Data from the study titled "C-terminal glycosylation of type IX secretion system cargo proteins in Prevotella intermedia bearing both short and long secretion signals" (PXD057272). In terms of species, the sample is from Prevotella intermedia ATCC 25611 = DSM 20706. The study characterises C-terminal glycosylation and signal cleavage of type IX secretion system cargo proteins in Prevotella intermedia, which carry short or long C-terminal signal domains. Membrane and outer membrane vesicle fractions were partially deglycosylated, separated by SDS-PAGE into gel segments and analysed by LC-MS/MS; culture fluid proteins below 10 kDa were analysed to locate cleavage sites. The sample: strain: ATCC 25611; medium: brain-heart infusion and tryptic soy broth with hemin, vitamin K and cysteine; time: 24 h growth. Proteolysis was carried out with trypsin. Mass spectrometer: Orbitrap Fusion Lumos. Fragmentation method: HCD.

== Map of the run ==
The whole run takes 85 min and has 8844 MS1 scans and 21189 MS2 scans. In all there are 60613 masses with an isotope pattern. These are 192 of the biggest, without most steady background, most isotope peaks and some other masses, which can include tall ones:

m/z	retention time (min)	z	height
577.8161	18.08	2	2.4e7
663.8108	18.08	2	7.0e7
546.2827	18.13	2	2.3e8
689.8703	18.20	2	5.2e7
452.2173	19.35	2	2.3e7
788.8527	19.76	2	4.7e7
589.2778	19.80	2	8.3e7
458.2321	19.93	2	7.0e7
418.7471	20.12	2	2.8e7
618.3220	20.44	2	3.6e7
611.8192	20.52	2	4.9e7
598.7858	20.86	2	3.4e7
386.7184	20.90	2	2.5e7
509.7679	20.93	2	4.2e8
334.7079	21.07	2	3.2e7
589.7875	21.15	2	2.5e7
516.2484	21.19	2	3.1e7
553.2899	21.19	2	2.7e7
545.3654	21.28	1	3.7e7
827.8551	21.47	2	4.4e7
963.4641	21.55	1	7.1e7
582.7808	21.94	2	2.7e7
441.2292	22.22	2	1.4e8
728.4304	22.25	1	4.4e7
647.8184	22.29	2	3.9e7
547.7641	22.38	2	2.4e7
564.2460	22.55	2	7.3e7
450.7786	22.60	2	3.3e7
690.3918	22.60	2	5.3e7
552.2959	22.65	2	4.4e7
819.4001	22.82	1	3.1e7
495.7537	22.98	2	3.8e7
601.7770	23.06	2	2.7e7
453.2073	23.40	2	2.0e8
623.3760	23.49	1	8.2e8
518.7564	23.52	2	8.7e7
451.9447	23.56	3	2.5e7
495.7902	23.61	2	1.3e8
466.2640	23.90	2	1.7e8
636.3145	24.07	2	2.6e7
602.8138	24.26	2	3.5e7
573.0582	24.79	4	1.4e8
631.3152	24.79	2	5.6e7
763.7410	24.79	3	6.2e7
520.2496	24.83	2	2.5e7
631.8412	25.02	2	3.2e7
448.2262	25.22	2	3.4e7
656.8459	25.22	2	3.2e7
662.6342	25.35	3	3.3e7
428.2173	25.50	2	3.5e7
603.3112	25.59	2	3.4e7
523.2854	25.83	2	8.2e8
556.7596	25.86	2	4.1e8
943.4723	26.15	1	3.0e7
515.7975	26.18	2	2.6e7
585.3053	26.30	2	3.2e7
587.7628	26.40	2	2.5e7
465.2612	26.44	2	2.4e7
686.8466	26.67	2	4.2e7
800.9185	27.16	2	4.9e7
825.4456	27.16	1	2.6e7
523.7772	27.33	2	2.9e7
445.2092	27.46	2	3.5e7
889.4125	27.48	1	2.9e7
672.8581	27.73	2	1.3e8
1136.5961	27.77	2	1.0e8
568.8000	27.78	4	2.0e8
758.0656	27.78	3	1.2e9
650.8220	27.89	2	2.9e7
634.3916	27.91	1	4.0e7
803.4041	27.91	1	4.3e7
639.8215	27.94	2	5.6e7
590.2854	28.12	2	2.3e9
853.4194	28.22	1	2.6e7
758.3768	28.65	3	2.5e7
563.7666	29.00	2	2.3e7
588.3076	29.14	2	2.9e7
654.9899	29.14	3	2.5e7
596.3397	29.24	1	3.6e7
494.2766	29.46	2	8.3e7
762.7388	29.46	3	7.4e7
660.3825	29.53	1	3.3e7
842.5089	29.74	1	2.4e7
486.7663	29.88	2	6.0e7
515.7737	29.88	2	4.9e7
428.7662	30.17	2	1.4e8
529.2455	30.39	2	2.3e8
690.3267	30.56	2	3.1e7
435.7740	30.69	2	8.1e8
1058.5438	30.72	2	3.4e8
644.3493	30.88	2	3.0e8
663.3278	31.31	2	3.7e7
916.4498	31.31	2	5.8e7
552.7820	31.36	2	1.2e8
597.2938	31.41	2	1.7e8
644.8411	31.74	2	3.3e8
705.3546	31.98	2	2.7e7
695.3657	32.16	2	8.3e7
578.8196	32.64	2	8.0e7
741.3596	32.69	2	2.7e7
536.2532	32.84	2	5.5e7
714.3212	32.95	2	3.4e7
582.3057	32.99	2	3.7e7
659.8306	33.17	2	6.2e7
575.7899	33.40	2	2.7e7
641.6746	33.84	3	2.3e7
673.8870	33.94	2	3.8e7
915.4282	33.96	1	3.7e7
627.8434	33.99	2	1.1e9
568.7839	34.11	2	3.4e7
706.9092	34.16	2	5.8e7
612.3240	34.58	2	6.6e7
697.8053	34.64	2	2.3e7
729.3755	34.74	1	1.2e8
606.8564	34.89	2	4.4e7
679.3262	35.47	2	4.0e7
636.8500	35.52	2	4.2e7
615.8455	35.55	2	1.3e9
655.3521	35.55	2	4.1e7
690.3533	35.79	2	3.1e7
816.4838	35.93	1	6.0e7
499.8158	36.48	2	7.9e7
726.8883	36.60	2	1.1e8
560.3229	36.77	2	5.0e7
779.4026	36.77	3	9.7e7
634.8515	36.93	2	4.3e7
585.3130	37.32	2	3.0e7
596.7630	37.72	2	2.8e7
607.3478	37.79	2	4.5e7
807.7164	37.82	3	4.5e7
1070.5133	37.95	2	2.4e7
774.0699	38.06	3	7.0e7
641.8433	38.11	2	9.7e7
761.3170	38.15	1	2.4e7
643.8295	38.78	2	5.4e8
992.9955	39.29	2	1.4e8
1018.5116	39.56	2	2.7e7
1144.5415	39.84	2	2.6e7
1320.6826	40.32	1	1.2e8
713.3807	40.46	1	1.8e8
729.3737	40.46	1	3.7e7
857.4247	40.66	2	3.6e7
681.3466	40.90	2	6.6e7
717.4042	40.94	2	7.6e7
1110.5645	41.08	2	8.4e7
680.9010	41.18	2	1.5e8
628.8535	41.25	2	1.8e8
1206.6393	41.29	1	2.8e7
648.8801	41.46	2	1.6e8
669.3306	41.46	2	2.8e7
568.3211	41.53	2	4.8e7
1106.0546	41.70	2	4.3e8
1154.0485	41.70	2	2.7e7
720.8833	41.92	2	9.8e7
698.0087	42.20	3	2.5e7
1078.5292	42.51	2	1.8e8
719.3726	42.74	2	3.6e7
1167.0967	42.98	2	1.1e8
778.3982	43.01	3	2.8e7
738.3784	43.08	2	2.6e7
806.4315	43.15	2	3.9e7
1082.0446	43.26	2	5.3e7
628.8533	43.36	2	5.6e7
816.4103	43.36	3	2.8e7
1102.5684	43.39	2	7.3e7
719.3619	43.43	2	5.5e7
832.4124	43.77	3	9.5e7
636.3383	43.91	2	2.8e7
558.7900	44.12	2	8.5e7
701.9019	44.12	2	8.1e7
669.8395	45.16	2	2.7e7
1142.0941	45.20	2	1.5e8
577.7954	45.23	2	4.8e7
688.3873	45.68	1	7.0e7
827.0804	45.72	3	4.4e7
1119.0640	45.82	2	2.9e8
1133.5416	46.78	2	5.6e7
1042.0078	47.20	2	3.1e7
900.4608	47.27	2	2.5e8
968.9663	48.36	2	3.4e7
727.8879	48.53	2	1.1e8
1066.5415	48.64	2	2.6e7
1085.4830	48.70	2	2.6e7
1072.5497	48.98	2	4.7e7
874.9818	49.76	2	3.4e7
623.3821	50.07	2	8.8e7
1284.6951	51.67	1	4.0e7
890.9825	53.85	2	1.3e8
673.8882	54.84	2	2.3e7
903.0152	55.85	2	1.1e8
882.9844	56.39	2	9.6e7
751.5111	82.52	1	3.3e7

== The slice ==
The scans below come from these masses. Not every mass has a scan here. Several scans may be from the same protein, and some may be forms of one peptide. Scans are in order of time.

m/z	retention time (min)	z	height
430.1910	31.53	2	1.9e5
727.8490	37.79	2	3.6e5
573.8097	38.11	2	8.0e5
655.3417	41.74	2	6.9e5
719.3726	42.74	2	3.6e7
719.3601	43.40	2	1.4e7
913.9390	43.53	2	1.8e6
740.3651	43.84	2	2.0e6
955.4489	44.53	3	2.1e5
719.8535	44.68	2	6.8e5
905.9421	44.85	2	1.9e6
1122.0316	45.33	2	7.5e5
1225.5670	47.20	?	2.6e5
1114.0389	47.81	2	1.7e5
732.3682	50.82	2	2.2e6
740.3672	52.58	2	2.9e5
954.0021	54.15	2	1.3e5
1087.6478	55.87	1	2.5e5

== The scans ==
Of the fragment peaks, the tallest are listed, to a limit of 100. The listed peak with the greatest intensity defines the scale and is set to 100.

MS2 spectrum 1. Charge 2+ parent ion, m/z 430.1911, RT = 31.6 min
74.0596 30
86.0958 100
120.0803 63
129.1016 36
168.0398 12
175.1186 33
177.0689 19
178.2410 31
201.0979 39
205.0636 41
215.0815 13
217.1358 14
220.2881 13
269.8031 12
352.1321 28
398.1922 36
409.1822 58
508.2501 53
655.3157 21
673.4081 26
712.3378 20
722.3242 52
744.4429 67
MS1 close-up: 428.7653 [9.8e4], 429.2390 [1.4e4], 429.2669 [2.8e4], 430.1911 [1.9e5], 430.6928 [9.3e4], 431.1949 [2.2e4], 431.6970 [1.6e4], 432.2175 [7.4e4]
Sequences that fit: none found

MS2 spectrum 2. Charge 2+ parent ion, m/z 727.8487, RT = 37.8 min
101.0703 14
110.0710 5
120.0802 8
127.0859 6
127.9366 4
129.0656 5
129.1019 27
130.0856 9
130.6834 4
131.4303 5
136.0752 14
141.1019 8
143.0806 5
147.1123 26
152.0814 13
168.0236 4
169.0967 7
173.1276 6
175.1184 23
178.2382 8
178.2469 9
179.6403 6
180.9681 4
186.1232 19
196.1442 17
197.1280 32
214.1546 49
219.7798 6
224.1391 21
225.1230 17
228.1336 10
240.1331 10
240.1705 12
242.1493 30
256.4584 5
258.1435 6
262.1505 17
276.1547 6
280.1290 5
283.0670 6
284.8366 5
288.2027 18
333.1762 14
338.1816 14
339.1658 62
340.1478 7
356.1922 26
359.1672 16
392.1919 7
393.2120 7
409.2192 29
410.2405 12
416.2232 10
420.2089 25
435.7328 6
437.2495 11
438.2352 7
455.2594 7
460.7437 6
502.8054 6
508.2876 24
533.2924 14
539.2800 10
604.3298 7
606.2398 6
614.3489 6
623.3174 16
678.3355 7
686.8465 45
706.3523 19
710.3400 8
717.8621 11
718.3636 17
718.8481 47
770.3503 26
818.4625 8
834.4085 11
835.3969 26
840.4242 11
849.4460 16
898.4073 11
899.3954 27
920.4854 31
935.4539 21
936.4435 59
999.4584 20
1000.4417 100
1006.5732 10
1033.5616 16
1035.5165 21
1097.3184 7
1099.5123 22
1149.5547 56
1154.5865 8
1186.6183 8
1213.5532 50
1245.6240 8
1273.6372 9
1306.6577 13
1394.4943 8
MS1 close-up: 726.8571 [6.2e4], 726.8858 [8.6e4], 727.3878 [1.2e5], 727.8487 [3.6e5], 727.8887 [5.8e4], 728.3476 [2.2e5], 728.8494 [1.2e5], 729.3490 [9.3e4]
Sequences that fit:
* QLNVTQ[Deamidated]M[Oxidation]DVFSR (prob. 98%)
From: ATP-dependent Clp protease proteolytic subunit (clpP, A0A1P8JMP6)
What each peak is: 101.0703 (a1), 120.0802 (imm. F), 175.1184 (y1), 214.1546 (a2), 224.1391 (b2-H2O), 225.1230 (b2-NH3), 228.1336 (int. LN), 242.1493 (b2), 262.1505 (y2), 338.1816 (b3-H2O), 339.1658 (b3-NH3), 356.1922 (b3), 392.1919 (y3-NH3), 409.2192 (y3), 437.2495 (b4-H2O), 438.2352 (b4-NH3), 455.2594 (b4), 508.2876 (y4), 539.2800 (b5-NH3), 623.3174 (y5), 706.3523 (y6-CH4SO), 718.8481 (precursor-H2O++), 770.3503 (y6), 835.3969 (y7-CH4SO), 899.3954 (y7), 936.4435 (y8-CH4SO), 1000.4417 (y8), 1035.5165 (y9-CH4SO), 1099.5123 (y9), 1149.5547 (y10-CH4SO), 1213.5532 (y10)

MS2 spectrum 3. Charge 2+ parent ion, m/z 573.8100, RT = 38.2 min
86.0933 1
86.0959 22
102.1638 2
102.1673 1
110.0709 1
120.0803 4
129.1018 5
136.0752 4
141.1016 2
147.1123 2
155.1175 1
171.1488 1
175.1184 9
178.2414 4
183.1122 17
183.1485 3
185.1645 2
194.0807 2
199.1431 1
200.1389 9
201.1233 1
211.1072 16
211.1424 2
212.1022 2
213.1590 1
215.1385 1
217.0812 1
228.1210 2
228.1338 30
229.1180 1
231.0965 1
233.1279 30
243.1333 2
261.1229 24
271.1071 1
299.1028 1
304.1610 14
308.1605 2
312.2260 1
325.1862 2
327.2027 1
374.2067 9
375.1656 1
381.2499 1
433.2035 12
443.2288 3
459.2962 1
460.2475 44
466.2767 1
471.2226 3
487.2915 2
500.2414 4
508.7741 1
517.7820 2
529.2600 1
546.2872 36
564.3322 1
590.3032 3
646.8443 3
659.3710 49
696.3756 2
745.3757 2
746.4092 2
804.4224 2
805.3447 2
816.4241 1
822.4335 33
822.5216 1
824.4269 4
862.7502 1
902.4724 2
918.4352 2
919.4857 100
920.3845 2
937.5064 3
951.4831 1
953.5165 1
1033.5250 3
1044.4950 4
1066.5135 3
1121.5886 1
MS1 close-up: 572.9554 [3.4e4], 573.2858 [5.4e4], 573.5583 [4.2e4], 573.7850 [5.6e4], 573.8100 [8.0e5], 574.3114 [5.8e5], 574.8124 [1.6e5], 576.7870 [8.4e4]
Sequences that fit:
* LNPYILEER (prob. 99%)
From: ATP-dependent Clp protease proteolytic subunit (clpP, A0A1P8JMP6)
What each peak is: 86.0959 (imm. L/I), 136.0752 (imm. Y), 175.1184 (y1), 200.1389 (a2), 211.1072 (b2-NH3), 212.1022 (int. NP), 215.1385 (int. LE-CO), 228.1338 (b2), 233.1279 (int. PY-CO), 243.1333 (int. LE), 261.1229 (int. PY), 304.1610 (y2), 308.1605 (b3-NH3), 325.1862 (b3), 374.2067 (int. PYI), 375.1656 (int. NPY), 433.2035 (y3), 460.2475 (y7++), 471.2226 (b4-NH3), 487.2915 (int. PYIL), 529.2600 (y4-NH3), 546.2872 (y4), 659.3710 (y5), 745.3757 (int. PYILEE), 804.4224 (y6-H2O), 822.4335 (y6), 919.4857 (y7), 1033.5250 (y8)

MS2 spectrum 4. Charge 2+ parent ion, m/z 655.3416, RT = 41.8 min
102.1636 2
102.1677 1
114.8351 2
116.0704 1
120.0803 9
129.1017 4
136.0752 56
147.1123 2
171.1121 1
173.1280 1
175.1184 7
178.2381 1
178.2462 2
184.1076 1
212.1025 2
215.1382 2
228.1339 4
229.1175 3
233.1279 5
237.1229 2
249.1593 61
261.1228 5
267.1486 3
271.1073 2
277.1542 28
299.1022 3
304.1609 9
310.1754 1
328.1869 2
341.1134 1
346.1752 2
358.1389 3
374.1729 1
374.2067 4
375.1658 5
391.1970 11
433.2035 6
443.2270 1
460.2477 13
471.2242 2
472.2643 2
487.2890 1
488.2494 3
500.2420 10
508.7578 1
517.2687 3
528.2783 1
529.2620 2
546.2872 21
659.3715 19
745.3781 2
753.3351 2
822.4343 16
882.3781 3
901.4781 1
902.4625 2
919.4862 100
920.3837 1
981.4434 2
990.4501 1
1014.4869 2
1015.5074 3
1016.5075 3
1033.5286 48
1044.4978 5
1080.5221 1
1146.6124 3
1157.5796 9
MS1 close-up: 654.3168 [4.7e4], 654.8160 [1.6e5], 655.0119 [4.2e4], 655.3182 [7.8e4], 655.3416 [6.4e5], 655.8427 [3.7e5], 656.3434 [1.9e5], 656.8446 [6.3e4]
Relative to scan 3, this peptide measures about 163.06 Da heavier. Shared peaks include scan 3's y2, y3, y4, y5, y6, y7, y7++ and y8. Shifted by that mass: scan 3's b2 to 391.1970 (b3 here), b3 to 488.2494 (b4 here).
Sequences that fit:
* YLNPYILEER (prob. 99%)
From: ATP-dependent Clp protease proteolytic subunit (clpP, A0A1P8JMP6)
What each peak is: 136.0752 (imm. Y), 175.1184 (y1), 184.1076 (int. NP-CO), 212.1025 (int. NP), 228.1339 (int. LN), 233.1279 (int. PY-CO), 249.1593 (a2), 261.1228 (int. PY), 277.1542 (b2), 304.1609 (y2), 374.1729 (b3-NH3), 374.2067 (int. PYI), 375.1658 (int. NPY), 391.1970 (b3), 433.2035 (y3), 460.2477 (y7++), 471.2242 (b4-NH3), 487.2890 (int. PYIL), 488.2494 (b4), 508.7578 (y8-NH3++), 517.2687 (y8++), 528.2783 (y4-H2O), 529.2620 (y4-NH3), 546.2872 (y4), 659.3715 (y5), 745.3781 (int. PYILEE), 822.4343 (y6), 901.4781 (y7-H2O), 902.4625 (y7-NH3), 919.4862 (y7), 1016.5075 (y8-NH3), 1033.5286 (y8), 1146.6124 (y9)

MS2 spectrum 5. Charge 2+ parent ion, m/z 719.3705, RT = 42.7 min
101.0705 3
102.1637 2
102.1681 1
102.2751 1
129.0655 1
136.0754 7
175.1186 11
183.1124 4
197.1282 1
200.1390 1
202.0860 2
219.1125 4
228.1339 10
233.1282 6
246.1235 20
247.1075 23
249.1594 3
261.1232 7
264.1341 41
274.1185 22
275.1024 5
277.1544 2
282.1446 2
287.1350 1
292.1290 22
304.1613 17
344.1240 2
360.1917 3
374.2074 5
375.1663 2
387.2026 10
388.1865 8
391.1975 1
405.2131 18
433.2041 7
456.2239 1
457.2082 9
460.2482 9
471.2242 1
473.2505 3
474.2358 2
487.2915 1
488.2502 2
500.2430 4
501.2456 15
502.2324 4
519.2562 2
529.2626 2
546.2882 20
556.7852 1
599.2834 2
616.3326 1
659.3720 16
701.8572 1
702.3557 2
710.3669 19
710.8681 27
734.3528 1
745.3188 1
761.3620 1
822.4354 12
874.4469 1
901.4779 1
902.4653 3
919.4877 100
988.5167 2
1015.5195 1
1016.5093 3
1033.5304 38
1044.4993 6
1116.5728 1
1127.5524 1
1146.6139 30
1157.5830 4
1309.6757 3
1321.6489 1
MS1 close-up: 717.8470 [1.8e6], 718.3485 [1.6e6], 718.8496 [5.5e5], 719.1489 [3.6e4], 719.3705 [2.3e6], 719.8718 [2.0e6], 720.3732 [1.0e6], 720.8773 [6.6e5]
Compared with scan 4, the neutral mass is about 128.06 Da heavier. The peaks in common include that scan's y3, y4, y5, y6, y7, y7++, y8 and y9. Shifted by that mass: scan 4's b2 to 405.2131 (b3 here), b3 to 519.2562 (b4 here).
Sequences that fit:
* QYLNPYILEER (prob. 99%)
From: ATP-dependent Clp protease proteolytic subunit (clpP, A0A1P8JMP6)
What each peak is: 101.0705 (a1), 136.0754 (imm. Y), 175.1186 (y1), 200.1390 (int. LN-CO), 228.1339 (int. LN), 233.1282 (int. PY-CO), 249.1594 (int. YL-CO), 261.1232 (int. PY), 264.1341 (a2), 274.1185 (b2-H2O), 275.1024 (b2-NH3), 277.1544 (int. YL), 287.1350 (y2-NH3), 292.1290 (b2), 304.1613 (y2), 374.2074 (int. PYI), 375.1663 (int. NPY), 387.2026 (b3-H2O), 388.1865 (b3-NH3), 391.1975 (int. YLN), 405.2131 (b3), 433.2041 (y3), 460.2482 (y7++), 487.2915 (int. PYIL), 488.2502 (int. YLNP), 501.2456 (b4-H2O), 502.2324 (b4-NH3), 519.2562 (b4), 529.2626 (y4-NH3), 546.2882 (y4), 599.2834 (b5-NH3), 616.3326 (int. PYILE), 659.3720 (y5), 710.3669 (precursor-H2O++), 710.8681 (precursor-H2O++ 13C), 761.3620 (b6-H2O), 822.4354 (y6), 874.4469 (b7-H2O), 901.4779 (y7-H2O), 902.4653 (y7-NH3), 919.4877 (y7), 988.5167 (b8-NH3), 1015.5195 (y8-H2O), 1016.5093 (y8-NH3), 1033.5304 (y8), 1116.5728 (b9-H2O), 1146.6139 (y9), 1309.6757 (y10)

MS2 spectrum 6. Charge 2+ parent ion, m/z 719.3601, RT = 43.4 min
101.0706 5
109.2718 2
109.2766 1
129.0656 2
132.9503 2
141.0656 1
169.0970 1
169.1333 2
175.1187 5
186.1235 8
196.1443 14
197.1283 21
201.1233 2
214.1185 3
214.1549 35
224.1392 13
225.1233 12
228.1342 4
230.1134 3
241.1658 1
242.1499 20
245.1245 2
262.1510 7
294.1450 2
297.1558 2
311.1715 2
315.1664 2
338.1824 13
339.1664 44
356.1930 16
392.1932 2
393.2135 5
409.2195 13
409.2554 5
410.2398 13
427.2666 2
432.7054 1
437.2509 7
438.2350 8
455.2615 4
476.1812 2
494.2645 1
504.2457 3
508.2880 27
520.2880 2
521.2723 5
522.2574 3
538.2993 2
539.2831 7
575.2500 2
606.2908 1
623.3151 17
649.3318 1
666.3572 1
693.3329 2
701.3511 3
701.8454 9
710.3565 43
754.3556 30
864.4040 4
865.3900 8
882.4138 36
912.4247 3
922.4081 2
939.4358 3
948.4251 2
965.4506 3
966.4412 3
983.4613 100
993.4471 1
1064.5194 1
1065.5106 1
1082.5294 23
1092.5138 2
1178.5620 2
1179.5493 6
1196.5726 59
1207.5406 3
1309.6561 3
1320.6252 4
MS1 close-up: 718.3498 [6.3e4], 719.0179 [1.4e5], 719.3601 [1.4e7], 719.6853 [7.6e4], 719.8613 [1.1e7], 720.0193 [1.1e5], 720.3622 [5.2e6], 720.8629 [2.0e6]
Against scan 2, the neutral mass is about 16.98 Da lighter. Recurring here: that scan's b2, b3, b4, y1, y2, y3, y4 and y5. Moved by the same mass: that scan's y7 to 882.4138, y8 to 983.4613, y9 to 1082.5294, y10 to 1196.5726.
Sequences that fit:
* QLNVTQMDVFSR (prob. 99%)
From: ATP-dependent Clp protease proteolytic subunit (clpP, A0A1P8JMP6)
What each peak is: 101.0706 (a1), 175.1187 (y1), 186.1235 (int. NV-CO), 201.1233 (int. VT), 214.1185 (int. NV), 214.1549 (a2), 224.1392 (b2-H2O), 225.1233 (b2-NH3), 228.1342 (int. LN), 230.1134 (int. TQ), 242.1499 (b2), 245.1245 (y2-NH3), 262.1510 (y2), 297.1558 (int. NVT-H2O), 315.1664 (int. NVT), 338.1824 (b3-H2O), 339.1664 (b3-NH3), 356.1930 (b3), 392.1932 (y3-NH3), 409.2195 (y3), 427.2666 (a4), 432.7054 (y7-H2O++), 437.2509 (b4-H2O), 438.2350 (b4-NH3), 455.2615 (b4), 476.1812 (int. TQMD), 508.2880 (y4), 538.2993 (b5-H2O), 539.2831 (b5-NH3), 606.2908 (y5-NH3), 623.3151 (y5), 666.3572 (b6-H2O), 710.3565 (precursor-H2O++), 754.3556 (y6), 864.4040 (y7-H2O), 865.3900 (y7-NH3), 882.4138 (y7), 912.4247 (b8-H2O), 965.4506 (y8-H2O), 966.4412 (y8-NH3), 983.4613 (y8), 1064.5194 (y9-H2O), 1065.5106 (y9-NH3), 1082.5294 (y9), 1178.5620 (y10-H2O), 1179.5493 (y10-NH3), 1196.5726 (y10), 1309.6561 (y11)

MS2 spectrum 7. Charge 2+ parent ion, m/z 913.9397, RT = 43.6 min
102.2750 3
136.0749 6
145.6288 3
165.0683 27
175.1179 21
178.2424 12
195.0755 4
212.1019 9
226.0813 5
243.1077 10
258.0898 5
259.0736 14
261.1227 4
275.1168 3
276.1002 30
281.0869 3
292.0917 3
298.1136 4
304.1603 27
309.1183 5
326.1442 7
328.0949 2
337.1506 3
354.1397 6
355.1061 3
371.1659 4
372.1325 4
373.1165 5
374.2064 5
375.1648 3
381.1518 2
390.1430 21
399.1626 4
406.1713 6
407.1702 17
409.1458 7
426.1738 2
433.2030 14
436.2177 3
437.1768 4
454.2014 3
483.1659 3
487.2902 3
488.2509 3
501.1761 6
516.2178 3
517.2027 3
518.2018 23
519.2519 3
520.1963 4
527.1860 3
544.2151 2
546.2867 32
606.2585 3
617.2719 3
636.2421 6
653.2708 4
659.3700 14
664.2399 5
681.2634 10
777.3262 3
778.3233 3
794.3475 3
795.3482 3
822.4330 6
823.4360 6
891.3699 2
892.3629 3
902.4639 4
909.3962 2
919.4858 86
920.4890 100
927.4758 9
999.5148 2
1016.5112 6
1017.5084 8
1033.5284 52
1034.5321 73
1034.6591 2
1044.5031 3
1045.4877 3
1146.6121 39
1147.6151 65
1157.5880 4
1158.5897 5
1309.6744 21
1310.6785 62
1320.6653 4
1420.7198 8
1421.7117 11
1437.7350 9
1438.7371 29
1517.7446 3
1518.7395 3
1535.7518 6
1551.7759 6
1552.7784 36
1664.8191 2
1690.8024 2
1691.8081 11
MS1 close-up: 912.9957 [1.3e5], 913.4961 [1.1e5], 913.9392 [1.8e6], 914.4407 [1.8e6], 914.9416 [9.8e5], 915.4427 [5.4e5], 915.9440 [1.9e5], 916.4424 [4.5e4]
Compared with scan 5, the neutral mass is about 389.14 Da heavier. Recurring here: that scan's y3, y4, y5, y6, y7, y8, y9 and y10. Moved by the same mass: that scan's b2 to 681.2634 (b5 here), b3 to 794.3475 (b6 here).
Sequences that fit:
* M[Oxidation]QNQYLNPYILEER (prob. 99%)
From: ATP-dependent Clp protease proteolytic subunit (clpP, A0A1P8JMP6)
What each peak is: 136.0749 (imm. Y), 175.1179 (y1), 212.1019 (b2-CH4SO), 243.1077 (int. QN), 258.0898 (b2-H2O), 259.0736 (b2-NH3), 261.1227 (int. PY), 276.1002 (b2), 304.1603 (y2), 326.1442 (b3-CH4SO), 371.1659 (int. QNQ), 372.1325 (b3-H2O), 373.1165 (b3-NH3), 374.2064 (int. PYI), 375.1648 (int. NPY), 390.1430 (b3), 406.1713 (int. NQY), 433.2030 (y3), 454.2014 (b4-CH4SO), 487.2902 (int. PYIL), 488.2509 (int. YLNP), 501.1761 (b4-NH3), 518.2018 (b4), 519.2519 (int. NQYL), 546.2867 (y4), 653.2708 (a5), 659.3700 (y5), 664.2399 (b5-NH3), 681.2634 (b5), 777.3262 (b6-NH3), 794.3475 (b6), 822.4330 (y6), 823.4360 (y6 13C), 891.3699 (b7-NH3), 902.4639 (y7-NH3), 919.4858 (y7), 920.4890 (y7 13C), 1016.5112 (y8-NH3), 1017.5084 (y8-NH3 13C), 1033.5284 (y8), 1146.6121 (y9), 1309.6744 (y10), 1437.7350 (y11), 1551.7759 (y12)

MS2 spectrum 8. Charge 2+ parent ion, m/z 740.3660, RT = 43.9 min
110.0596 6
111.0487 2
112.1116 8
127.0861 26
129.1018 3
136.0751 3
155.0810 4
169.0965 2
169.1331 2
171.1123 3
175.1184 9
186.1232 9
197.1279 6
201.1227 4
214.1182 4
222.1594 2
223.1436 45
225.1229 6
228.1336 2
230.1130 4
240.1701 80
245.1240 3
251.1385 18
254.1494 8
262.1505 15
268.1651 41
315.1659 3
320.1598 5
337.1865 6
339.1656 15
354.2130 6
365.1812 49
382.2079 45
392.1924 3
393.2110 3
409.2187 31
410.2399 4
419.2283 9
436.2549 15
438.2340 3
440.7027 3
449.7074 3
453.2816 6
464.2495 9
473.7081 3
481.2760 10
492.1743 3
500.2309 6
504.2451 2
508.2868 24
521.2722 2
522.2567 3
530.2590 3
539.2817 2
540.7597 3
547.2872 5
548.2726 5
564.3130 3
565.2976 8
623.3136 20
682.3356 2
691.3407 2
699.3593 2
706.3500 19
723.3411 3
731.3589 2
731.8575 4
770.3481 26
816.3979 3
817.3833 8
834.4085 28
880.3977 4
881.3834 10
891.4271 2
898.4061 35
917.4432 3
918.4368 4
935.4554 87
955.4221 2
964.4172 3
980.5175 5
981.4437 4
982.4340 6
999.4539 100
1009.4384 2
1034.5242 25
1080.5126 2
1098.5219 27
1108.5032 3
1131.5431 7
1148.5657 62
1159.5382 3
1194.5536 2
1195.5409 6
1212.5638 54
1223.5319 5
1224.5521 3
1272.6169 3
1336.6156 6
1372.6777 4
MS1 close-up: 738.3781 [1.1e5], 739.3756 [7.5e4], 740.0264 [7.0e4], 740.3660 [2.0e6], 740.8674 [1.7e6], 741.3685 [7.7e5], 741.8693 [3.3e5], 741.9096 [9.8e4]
Relative to scan 2, this peptide measures about 25.03 Da heavier. The peaks in common include that scan's y1, y2, y3, y4, y5 and y6.
Sequences that fit:
* [Delta:H(2)C(2)]-QLNVTQM[Oxidation]DVFSR (prob. 85%)
From: ATP-dependent Clp protease proteolytic subunit (clpP, A0A1P8JMP6)
What each peak is: 127.0861 (a1), 155.0810 (b1), 175.1184 (y1), 186.1232 (int. NV-CO), 201.1227 (int. VT), 214.1182 (int. NV), 228.1336 (int. LN), 230.1130 (int. TQ), 240.1701 (a2), 245.1240 (y2-NH3), 251.1385 (b2-NH3), 262.1505 (y2), 268.1651 (b2), 315.1659 (int. NVT), 354.2130 (a3), 365.1812 (b3-NH3), 382.2079 (b3), 392.1924 (y3-NH3), 409.2187 (y3), 440.7027 (y7-H2O++), 449.7074 (y7++), 453.2816 (a4), 464.2495 (b4-NH3), 481.2760 (b4), 492.1743 (int. TQM[Oxidation]D), 500.2309 (y8++), 508.2868 (y4), 540.7597 (y9-H2O++), 564.3130 (b5-H2O), 565.2976 (b5-NH3), 623.3136 (y5), 706.3500 (y6-CH4SO), 731.3589 (precursor-H2O++), 731.8575 (precursor-NH3++), 770.3481 (y6), 834.4085 (y7-CH4SO), 880.3977 (y7-H2O), 881.3834 (y7-NH3), 898.4061 (y7), 935.4554 (y8-CH4SO), 955.4221 (b8-NH3), 981.4437 (y8-H2O), 982.4340 (y8-NH3), 999.4539 (y8), 1034.5242 (y9-CH4SO), 1080.5126 (y9-H2O), 1098.5219 (y9), 1148.5657 (y10-CH4SO), 1194.5536 (y10-H2O), 1195.5409 (y10-NH3), 1212.5638 (y10)

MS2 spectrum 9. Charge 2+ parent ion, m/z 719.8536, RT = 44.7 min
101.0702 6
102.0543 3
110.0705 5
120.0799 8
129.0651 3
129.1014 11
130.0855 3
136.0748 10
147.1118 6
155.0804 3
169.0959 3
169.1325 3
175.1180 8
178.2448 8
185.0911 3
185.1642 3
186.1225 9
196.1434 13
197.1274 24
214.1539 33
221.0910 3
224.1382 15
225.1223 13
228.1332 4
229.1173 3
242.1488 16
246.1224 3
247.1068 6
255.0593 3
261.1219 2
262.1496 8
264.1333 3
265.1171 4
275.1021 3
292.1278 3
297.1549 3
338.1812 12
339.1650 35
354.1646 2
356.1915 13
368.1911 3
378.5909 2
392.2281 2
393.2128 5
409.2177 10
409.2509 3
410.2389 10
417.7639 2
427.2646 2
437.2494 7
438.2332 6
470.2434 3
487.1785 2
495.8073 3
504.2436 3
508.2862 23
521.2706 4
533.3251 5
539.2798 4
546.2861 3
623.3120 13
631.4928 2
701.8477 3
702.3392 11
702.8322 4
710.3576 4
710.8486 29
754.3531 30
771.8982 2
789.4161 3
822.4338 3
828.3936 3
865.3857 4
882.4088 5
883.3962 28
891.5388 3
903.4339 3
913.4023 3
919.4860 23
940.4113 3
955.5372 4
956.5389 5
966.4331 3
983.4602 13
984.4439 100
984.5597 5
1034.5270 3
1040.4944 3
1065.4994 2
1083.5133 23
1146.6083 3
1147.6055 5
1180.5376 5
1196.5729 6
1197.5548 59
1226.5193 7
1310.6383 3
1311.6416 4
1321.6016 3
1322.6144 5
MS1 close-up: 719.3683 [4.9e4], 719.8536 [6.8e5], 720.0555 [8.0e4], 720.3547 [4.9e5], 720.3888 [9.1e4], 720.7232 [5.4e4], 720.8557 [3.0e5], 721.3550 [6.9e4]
Against scan 6, this peptide measures about 0.99 Da heavier. The peaks in common include scan 6's b2, b3, y1, y2, y3, y4, y5 and y6. Moved by the same mass: scan 6's y7 to 883.3962, y8 to 984.4439, y9 to 1083.5133, y10 to 1197.5548, y11 to 1310.6383.
Sequences that fit:
* QLNVTQ[Deamidated]MDVFSR (prob. 98%)
From: ATP-dependent Clp protease proteolytic subunit (clpP, A0A1P8JMP6)
What each peak is: 101.0702 (a1), 120.0799 (imm. F), 175.1180 (y1), 214.1539 (a2), 224.1382 (b2-H2O), 225.1223 (b2-NH3), 228.1332 (int. LN), 242.1488 (b2), 262.1496 (y2), 338.1812 (b3-H2O), 339.1650 (b3-NH3), 356.1915 (b3), 409.2177 (y3), 437.2494 (b4-H2O), 438.2332 (b4-NH3), 508.2862 (y4), 539.2798 (b5-NH3), 623.3120 (y5), 710.8486 (precursor-H2O++), 754.3531 (y6), 865.3857 (y7-H2O), 883.3962 (y7), 913.4023 (b8-H2O), 966.4331 (y8-H2O), 984.4439 (y8), 1065.4994 (y9-H2O), 1083.5133 (y9), 1197.5548 (y10), 1310.6383 (y11), 1311.6416 (y11 13C)

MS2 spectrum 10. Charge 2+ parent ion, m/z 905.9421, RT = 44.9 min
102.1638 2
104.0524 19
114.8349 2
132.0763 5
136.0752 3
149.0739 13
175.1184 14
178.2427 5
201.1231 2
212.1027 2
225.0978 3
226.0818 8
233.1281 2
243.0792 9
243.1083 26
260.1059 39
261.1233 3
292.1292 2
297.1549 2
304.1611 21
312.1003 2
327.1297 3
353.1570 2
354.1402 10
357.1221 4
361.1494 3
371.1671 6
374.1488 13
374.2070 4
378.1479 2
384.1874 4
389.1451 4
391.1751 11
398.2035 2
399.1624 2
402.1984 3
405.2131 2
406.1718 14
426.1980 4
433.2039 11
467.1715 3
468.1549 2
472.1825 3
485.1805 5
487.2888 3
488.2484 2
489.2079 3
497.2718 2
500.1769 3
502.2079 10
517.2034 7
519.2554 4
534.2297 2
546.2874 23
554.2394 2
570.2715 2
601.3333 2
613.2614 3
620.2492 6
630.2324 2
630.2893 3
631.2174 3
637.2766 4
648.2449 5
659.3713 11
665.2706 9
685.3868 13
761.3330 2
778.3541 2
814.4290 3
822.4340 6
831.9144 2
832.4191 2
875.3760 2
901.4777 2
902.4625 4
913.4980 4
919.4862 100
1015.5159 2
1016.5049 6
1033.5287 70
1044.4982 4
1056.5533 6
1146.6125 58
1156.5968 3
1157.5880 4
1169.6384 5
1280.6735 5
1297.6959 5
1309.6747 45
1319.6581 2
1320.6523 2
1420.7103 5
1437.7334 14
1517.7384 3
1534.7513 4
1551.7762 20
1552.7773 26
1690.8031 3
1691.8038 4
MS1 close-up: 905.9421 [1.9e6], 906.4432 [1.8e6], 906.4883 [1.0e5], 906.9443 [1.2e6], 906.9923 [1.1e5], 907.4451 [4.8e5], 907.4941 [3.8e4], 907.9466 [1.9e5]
Relative to scan 7, the neutral mass is about 16.00 Da lighter. The peaks in common include scan 7's y5, y6, y7, y8, y9, y10, y11 and y12. Moved by the same mass: that scan's b2 to 260.1059, b3 to 374.1488, b4 to 502.2079, b5 to 665.2706, b6 to 778.3541.
Sequences that fit:
* MQNQYLNPYILEER (prob. 99%)
From: ATP-dependent Clp protease proteolytic subunit (clpP, A0A1P8JMP6)
What each peak is: 104.0524 (imm. M), 136.0752 (imm. Y), 175.1184 (y1), 212.1027 (int. NP), 233.1281 (int. PY-CO), 243.0792 (b2-NH3), 243.1083 (int. QN), 260.1059 (b2), 261.1233 (int. PY), 292.1292 (int. QY), 304.1611 (y2), 357.1221 (b3-NH3), 371.1671 (int. QNQ), 374.1488 (b3), 374.2070 (int. PYI), 405.2131 (int. QYL), 406.1718 (int. NQY), 433.2039 (y3), 485.1805 (b4-NH3), 487.2888 (int. PYIL), 488.2484 (int. YLNP), 502.2079 (b4), 519.2554 (int. NQYL), 534.2297 (int. QNQY), 546.2874 (y4), 637.2766 (a5), 648.2449 (b5-NH3), 659.3713 (y5), 665.2706 (b5), 761.3330 (b6-NH3), 778.3541 (b6), 822.4340 (y6), 831.9144 (y13-NH3++), 832.4191 (y13-NH3++ 13C), 875.3760 (b7-NH3), 901.4777 (y7-H2O), 902.4625 (y7-NH3), 919.4862 (y7), 1015.5159 (y8-H2O), 1016.5049 (y8-NH3), 1033.5287 (y8), 1146.6125 (y9), 1309.6747 (y10), 1420.7103 (y11-NH3), 1437.7334 (y11), 1534.7513 (y12-NH3), 1551.7762 (y12), 1552.7773 (y12 13C)

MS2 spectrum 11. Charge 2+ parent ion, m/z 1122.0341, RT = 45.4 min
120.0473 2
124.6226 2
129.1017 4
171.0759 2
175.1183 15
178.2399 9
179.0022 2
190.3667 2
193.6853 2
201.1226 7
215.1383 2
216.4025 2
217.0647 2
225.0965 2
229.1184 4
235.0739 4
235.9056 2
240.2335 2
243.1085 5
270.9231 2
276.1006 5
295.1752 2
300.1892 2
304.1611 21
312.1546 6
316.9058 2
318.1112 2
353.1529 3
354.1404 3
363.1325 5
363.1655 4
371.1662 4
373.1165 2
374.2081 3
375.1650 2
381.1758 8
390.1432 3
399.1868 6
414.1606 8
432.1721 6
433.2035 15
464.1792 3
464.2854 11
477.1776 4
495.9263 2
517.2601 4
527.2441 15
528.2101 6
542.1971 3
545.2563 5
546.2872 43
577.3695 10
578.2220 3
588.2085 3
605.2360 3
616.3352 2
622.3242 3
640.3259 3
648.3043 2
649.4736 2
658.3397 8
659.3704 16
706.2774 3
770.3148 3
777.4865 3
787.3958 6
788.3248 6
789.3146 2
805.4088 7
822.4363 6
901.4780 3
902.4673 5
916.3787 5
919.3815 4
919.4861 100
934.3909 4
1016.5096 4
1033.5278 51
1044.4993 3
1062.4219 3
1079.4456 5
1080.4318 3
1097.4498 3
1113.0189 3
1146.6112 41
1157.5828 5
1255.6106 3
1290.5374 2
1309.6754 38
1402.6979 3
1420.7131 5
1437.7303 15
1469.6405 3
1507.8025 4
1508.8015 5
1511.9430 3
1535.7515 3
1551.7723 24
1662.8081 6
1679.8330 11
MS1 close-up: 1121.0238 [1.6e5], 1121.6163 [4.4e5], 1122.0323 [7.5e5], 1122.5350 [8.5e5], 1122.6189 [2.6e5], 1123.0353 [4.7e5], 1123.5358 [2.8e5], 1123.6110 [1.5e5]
Relative to scan 7, the neutral mass is about 416.19 Da heavier. Shared peaks include scan 7's y5, y6, y7, y8, y9, y10, y11 and y12. Shifted by that mass: that scan's b4 to 934.3909 (b8 here), b5 to 1097.4498 (b9 here).
Sequences that fit:
* EVTSM[Oxidation]QNQYLNPYILEER (prob. 99%)
From: ATP-dependent Clp protease proteolytic subunit (clpP, A0A1P8JMP6)
What each peak is: 175.1183 (y1), 201.1226 (a2), 217.0647 (int. SM[Oxidation]-H2O), 229.1184 (b2), 235.0739 (int. SM[Oxidation]), 243.1085 (int. QN), 276.1006 (int. M[Oxidation]Q), 304.1611 (y2), 312.1546 (b3-H2O), 363.1325 (int. SM[Oxidation]Q), 371.1662 (int. QNQ), 374.2081 (int. PYI), 375.1650 (int. NPY), 390.1432 (int. M[Oxidation]QN), 399.1868 (b4-H2O), 433.2035 (y3), 464.1792 (int. TSM[Oxidation]Q), 477.1776 (int. SM[Oxidation]QN), 546.2872 (y4), 616.3352 (int. PYILE), 659.3704 (y5), 788.3248 (b7-H2O), 805.4088 (y6-NH3), 822.4363 (y6), 901.4780 (y7-H2O), 902.4673 (y7-NH3), 916.3787 (b8-H2O), 919.4861 (y7), 934.3909 (b8), 1016.5096 (y8-NH3), 1033.5278 (y8), 1079.4456 (b9-H2O), 1080.4318 (b9-NH3), 1097.4498 (b9), 1113.0189 (precursor-H2O++), 1146.6112 (y9), 1309.6754 (y10), 1420.7131 (y11-NH3), 1437.7303 (y11), 1551.7723 (y12), 1662.8081 (y13-NH3), 1679.8330 (y13)

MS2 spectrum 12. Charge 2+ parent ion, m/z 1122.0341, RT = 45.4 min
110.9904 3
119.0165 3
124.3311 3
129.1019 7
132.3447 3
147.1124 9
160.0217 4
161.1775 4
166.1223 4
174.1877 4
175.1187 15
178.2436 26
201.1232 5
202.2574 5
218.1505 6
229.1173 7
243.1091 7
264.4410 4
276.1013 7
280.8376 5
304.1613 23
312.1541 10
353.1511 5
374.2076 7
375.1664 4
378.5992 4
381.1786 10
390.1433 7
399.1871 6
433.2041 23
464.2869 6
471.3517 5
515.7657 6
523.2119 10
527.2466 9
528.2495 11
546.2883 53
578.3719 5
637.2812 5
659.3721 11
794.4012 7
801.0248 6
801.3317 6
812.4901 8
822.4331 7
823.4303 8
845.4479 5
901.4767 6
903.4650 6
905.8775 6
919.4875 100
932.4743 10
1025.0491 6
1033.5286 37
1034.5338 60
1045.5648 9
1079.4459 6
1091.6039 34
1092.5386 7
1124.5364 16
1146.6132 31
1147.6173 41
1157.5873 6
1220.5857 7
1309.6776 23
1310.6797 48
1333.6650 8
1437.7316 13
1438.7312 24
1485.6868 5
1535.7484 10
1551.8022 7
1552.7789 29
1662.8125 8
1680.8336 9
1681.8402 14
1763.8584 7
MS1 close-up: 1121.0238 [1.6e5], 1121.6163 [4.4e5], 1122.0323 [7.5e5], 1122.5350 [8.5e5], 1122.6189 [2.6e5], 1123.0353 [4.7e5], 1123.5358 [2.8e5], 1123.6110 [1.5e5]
Same precursor as scan 11 and at about the same time. Shared peaks include scan 11's y4, y5, y6, y7, y8, y9, y10 and y11.
Sequences that fit:
* EVTSM[Oxidation]QNQYLNPYILEER (prob. 99%)
From: ATP-dependent Clp protease proteolytic subunit (clpP, A0A1P8JMP6)
What each peak is: 175.1187 (y1), 201.1232 (a2), 229.1173 (b2), 304.1613 (y2), 312.1541 (b3-H2O), 374.2076 (int. PYI), 375.1664 (int. NPY), 390.1433 (int. M[Oxidation]QN), 399.1871 (b4-H2O), 433.2041 (y3), 546.2883 (y4), 659.3721 (y5), 822.4331 (y6), 901.4767 (y7-H2O), 919.4875 (y7), 1033.5286 (y8), 1079.4459 (b9-H2O), 1146.6132 (y9), 1147.6173 (y9 13C), 1309.6776 (y10), 1437.7316 (y11), 1662.8125 (y13-NH3)

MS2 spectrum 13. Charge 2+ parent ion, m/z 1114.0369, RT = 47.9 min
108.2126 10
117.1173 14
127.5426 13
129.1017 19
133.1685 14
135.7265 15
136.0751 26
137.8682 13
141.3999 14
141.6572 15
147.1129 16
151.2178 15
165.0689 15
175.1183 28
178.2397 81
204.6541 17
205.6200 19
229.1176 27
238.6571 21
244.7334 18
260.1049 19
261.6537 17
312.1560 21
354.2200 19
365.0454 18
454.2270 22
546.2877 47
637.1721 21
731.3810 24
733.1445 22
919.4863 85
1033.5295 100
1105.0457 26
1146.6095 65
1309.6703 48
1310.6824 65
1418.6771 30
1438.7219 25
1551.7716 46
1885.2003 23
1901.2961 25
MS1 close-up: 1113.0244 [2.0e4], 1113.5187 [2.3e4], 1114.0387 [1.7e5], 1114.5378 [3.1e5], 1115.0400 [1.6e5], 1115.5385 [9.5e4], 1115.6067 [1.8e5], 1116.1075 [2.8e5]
Against scan 11, the neutral mass is about 15.99 Da lighter. Recurring here: that scan's b2, y1, y4, y7, y8, y9, y10 and y12.
Sequences that fit:
* EVTSMQNQYLNPYILEER (prob. 90%)
From: ATP-dependent Clp protease proteolytic subunit (clpP, A0A1P8JMP6)
What each peak is: 136.0751 (imm. Y), 175.1183 (y1), 229.1176 (b2), 260.1049 (int. MQ), 312.1560 (b3-H2O), 546.2877 (y4), 919.4863 (y7), 1033.5295 (y8), 1146.6095 (y9), 1309.6703 (y10), 1310.6824 (y10 13C), 1551.7716 (y12)

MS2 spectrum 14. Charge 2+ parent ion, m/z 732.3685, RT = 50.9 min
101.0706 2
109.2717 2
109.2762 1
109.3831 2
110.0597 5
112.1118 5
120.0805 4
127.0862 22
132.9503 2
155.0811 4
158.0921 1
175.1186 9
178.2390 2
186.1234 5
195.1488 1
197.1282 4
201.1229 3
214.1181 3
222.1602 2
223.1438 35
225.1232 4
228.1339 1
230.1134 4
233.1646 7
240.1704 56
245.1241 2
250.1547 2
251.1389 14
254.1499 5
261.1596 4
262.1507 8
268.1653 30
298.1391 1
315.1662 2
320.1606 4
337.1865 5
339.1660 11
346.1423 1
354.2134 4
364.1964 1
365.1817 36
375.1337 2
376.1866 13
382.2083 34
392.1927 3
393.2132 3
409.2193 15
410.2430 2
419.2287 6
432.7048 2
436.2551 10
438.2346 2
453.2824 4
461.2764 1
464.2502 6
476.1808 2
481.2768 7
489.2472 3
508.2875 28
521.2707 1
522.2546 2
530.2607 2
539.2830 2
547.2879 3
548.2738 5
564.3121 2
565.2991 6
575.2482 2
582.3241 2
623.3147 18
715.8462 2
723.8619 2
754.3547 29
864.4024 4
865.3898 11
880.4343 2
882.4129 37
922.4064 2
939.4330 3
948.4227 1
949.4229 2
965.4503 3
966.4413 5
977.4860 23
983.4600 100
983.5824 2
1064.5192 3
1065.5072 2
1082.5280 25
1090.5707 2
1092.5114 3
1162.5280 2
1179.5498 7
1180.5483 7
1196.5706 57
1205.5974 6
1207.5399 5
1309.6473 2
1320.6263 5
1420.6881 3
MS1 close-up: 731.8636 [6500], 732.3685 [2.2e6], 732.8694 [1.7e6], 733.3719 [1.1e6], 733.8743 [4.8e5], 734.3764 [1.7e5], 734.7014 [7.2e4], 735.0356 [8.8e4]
Relative to scan 8, the neutral mass is about 15.99 Da lighter. Shared peaks include scan 8's b2, b3, b4, y1, y2, y3, y4 and y5. Moved by the same mass: that scan's y6 to 754.3547, y7 to 882.4129, y8 to 983.4600, y9 to 1082.5280, y10 to 1196.5706.
Sequences that fit:
* [Delta:H(2)C(2)]-QLNVTQMDVFSR (prob. 70%)
From: ATP-dependent Clp protease proteolytic subunit (clpP, A0A1P8JMP6), if the peptide is right
What each peak is: 101.0706 (imm. Q), 120.0805 (imm. F), 127.0862 (a1), 155.0811 (b1), 158.0921 (y1-NH3), 175.1186 (y1), 186.1234 (int. NV-CO), 201.1229 (int. VT), 214.1181 (int. NV), 228.1339 (int. LN), 230.1134 (int. TQ), 240.1704 (a2), 245.1241 (y2-NH3), 250.1547 (b2-H2O), 251.1389 (b2-NH3), 262.1507 (y2), 268.1653 (b2), 315.1662 (int. NVT), 346.1423 (int. MDV), 354.2134 (a3), 364.1964 (b3-H2O), 365.1817 (b3-NH3), 375.1337 (int. QMD), 382.2083 (b3), 392.1927 (y3-NH3), 409.2193 (y3), 432.7048 (y7-H2O++), 453.2824 (a4), 464.2502 (b4-NH3), 476.1808 (int. TQMD), 481.2768 (b4), 508.2875 (y4), 564.3121 (b5-H2O), 565.2991 (b5-NH3), 582.3241 (b5), 623.3147 (y5), 723.8619 (precursor-NH3++), 754.3547 (y6), 864.4024 (y7-H2O), 865.3898 (y7-NH3), 882.4129 (y7), 965.4503 (y8-H2O), 966.4413 (y8-NH3), 983.4600 (y8), 1064.5192 (y9-H2O), 1065.5072 (y9-NH3), 1082.5280 (y9), 1179.5498 (y10-NH3), 1180.5483 (y10-NH3 13C), 1196.5706 (y10), 1309.6473 (y11)

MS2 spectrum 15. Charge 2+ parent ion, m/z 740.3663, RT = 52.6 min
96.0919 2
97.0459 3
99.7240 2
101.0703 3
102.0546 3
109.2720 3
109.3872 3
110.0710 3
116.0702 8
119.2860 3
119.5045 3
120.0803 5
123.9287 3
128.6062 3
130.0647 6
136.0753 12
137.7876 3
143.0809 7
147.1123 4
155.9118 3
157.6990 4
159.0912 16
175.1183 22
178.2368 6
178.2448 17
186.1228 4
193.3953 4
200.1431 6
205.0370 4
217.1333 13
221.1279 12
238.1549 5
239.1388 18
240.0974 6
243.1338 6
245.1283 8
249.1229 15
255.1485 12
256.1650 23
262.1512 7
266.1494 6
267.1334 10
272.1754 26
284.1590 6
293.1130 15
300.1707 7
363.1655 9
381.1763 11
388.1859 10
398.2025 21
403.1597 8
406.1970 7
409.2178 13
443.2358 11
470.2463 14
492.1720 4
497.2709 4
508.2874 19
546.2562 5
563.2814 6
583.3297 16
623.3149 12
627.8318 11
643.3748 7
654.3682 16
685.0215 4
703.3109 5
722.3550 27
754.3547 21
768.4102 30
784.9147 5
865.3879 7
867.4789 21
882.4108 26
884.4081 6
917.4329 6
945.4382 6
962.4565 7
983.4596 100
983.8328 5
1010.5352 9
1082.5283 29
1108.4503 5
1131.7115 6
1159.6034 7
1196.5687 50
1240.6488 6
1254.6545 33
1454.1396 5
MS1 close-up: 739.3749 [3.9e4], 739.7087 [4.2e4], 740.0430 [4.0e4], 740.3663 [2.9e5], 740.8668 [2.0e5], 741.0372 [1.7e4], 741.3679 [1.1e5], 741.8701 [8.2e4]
Against scan 6, the neutral mass is about 42.01 Da heavier. Shared peaks include scan 6's y3, y4, y5, y6, y7, y8, y9 and y10. Moved by the same mass: scan 6's b2 to 284.1590, b3 to 398.2025, b4 to 497.2709.
Sequences that fit:
* [Acetyl]-QLNVTQMDVFSR (prob. 80%)
From: ATP-dependent Clp protease proteolytic subunit (clpP, A0A1P8JMP6), if the peptide is right
What each peak is: 101.0703 (imm. Q), 120.0803 (imm. F), 143.0809 (a1), 175.1183 (y1), 256.1650 (a2), 262.1512 (y2), 266.1494 (b2-H2O), 267.1334 (b2-NH3), 284.1590 (b2), 381.1763 (b3-NH3), 398.2025 (b3), 409.2178 (y3), 497.2709 (b4), 508.2874 (y4), 623.3149 (y5), 754.3547 (y6), 865.3879 (y7-NH3), 882.4108 (y7), 983.4596 (y8), 1082.5283 (y9), 1196.5687 (y10)

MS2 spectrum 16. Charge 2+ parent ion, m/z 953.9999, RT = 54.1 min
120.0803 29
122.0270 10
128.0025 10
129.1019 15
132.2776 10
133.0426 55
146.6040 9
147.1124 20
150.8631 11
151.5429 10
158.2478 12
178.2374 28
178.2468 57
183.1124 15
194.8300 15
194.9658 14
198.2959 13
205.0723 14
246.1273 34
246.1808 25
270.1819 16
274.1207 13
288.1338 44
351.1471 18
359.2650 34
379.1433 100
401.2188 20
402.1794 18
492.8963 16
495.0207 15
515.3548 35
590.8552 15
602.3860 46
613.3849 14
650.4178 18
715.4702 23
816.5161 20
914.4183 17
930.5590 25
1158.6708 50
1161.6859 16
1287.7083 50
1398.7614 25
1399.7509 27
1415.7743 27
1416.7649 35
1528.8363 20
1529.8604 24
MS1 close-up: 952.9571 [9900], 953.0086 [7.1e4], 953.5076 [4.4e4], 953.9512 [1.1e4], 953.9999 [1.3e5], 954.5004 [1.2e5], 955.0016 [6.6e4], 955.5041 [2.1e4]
Sequences that fit:
* FAC[Carbamidomethyl]LQEDLNTLSGVLVK (prob. 99%)
From: Lipoprotein (CTM59_04410, A0A2M8TN36)
What each peak is: 120.0803 (imm. F), 129.1019 (y1-H2O), 133.0426 (imm. C(cam)), 147.1124 (y1), 246.1273 (int. C[Carbamidomethyl]L-CO), 246.1808 (y2), 270.1819 (int. GVL), 274.1207 (int. C[Carbamidomethyl]L), 351.1471 (a3), 359.2650 (y3), 379.1433 (b3), 402.1794 (int. C[Carbamidomethyl]LQ), 515.3548 (y5), 602.3860 (y6), 715.4702 (y7), 816.5161 (y8), 930.5590 (y9), 1158.6708 (y11), 1287.7083 (y12), 1415.7743 (y13)

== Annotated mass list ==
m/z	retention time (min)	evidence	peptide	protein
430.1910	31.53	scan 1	no label	-
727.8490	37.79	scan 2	QLNVTQ[Deamidated]M[Oxidation]DVFSR	clpP
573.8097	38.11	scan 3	LNPYILEER	clpP
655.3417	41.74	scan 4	YLNPYILEER	clpP
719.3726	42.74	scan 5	QYLNPYILEER	clpP
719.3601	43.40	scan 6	QLNVTQMDVFSR	clpP
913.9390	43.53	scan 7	M[Oxidation]QNQYLNPYILEER	clpP
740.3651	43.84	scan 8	[Delta:H(2)C(2)]-QLNVTQM[Oxidation]DVFSR	clpP
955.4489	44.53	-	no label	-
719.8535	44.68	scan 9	QLNVTQ[Deamidated]MDVFSR	clpP
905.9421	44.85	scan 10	MQNQYLNPYILEER	clpP
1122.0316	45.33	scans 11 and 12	EVTSM[Oxidation]QNQYLNPYILEER	clpP
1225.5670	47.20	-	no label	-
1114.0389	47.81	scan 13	EVTSMQNQYLNPYILEER	clpP
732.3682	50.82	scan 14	[Delta:H(2)C(2)]-QLNVTQMDVFSR (uncertain)	clpP, if the peptide is right
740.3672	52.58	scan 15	[Acetyl]-QLNVTQMDVFSR (uncertain)	clpP, if the peptide is right
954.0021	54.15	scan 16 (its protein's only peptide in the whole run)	FAC[Carbamidomethyl]LQEDLNTLSGVLVK	Lipoprotein (A0A2M8TN36) (rests on one peptide)
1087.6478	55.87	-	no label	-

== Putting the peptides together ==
- Scans 2, 3, 4, 5, 6, 7, 8, 9, 10, 11, 12 and 13: 6 peptides of ATP-dependent Clp protease proteolytic subunit (clpP, A0A1P8JMP6). These scans cover residues 21-50 of its 221 residues. Scans 14 and 15 may belong here too.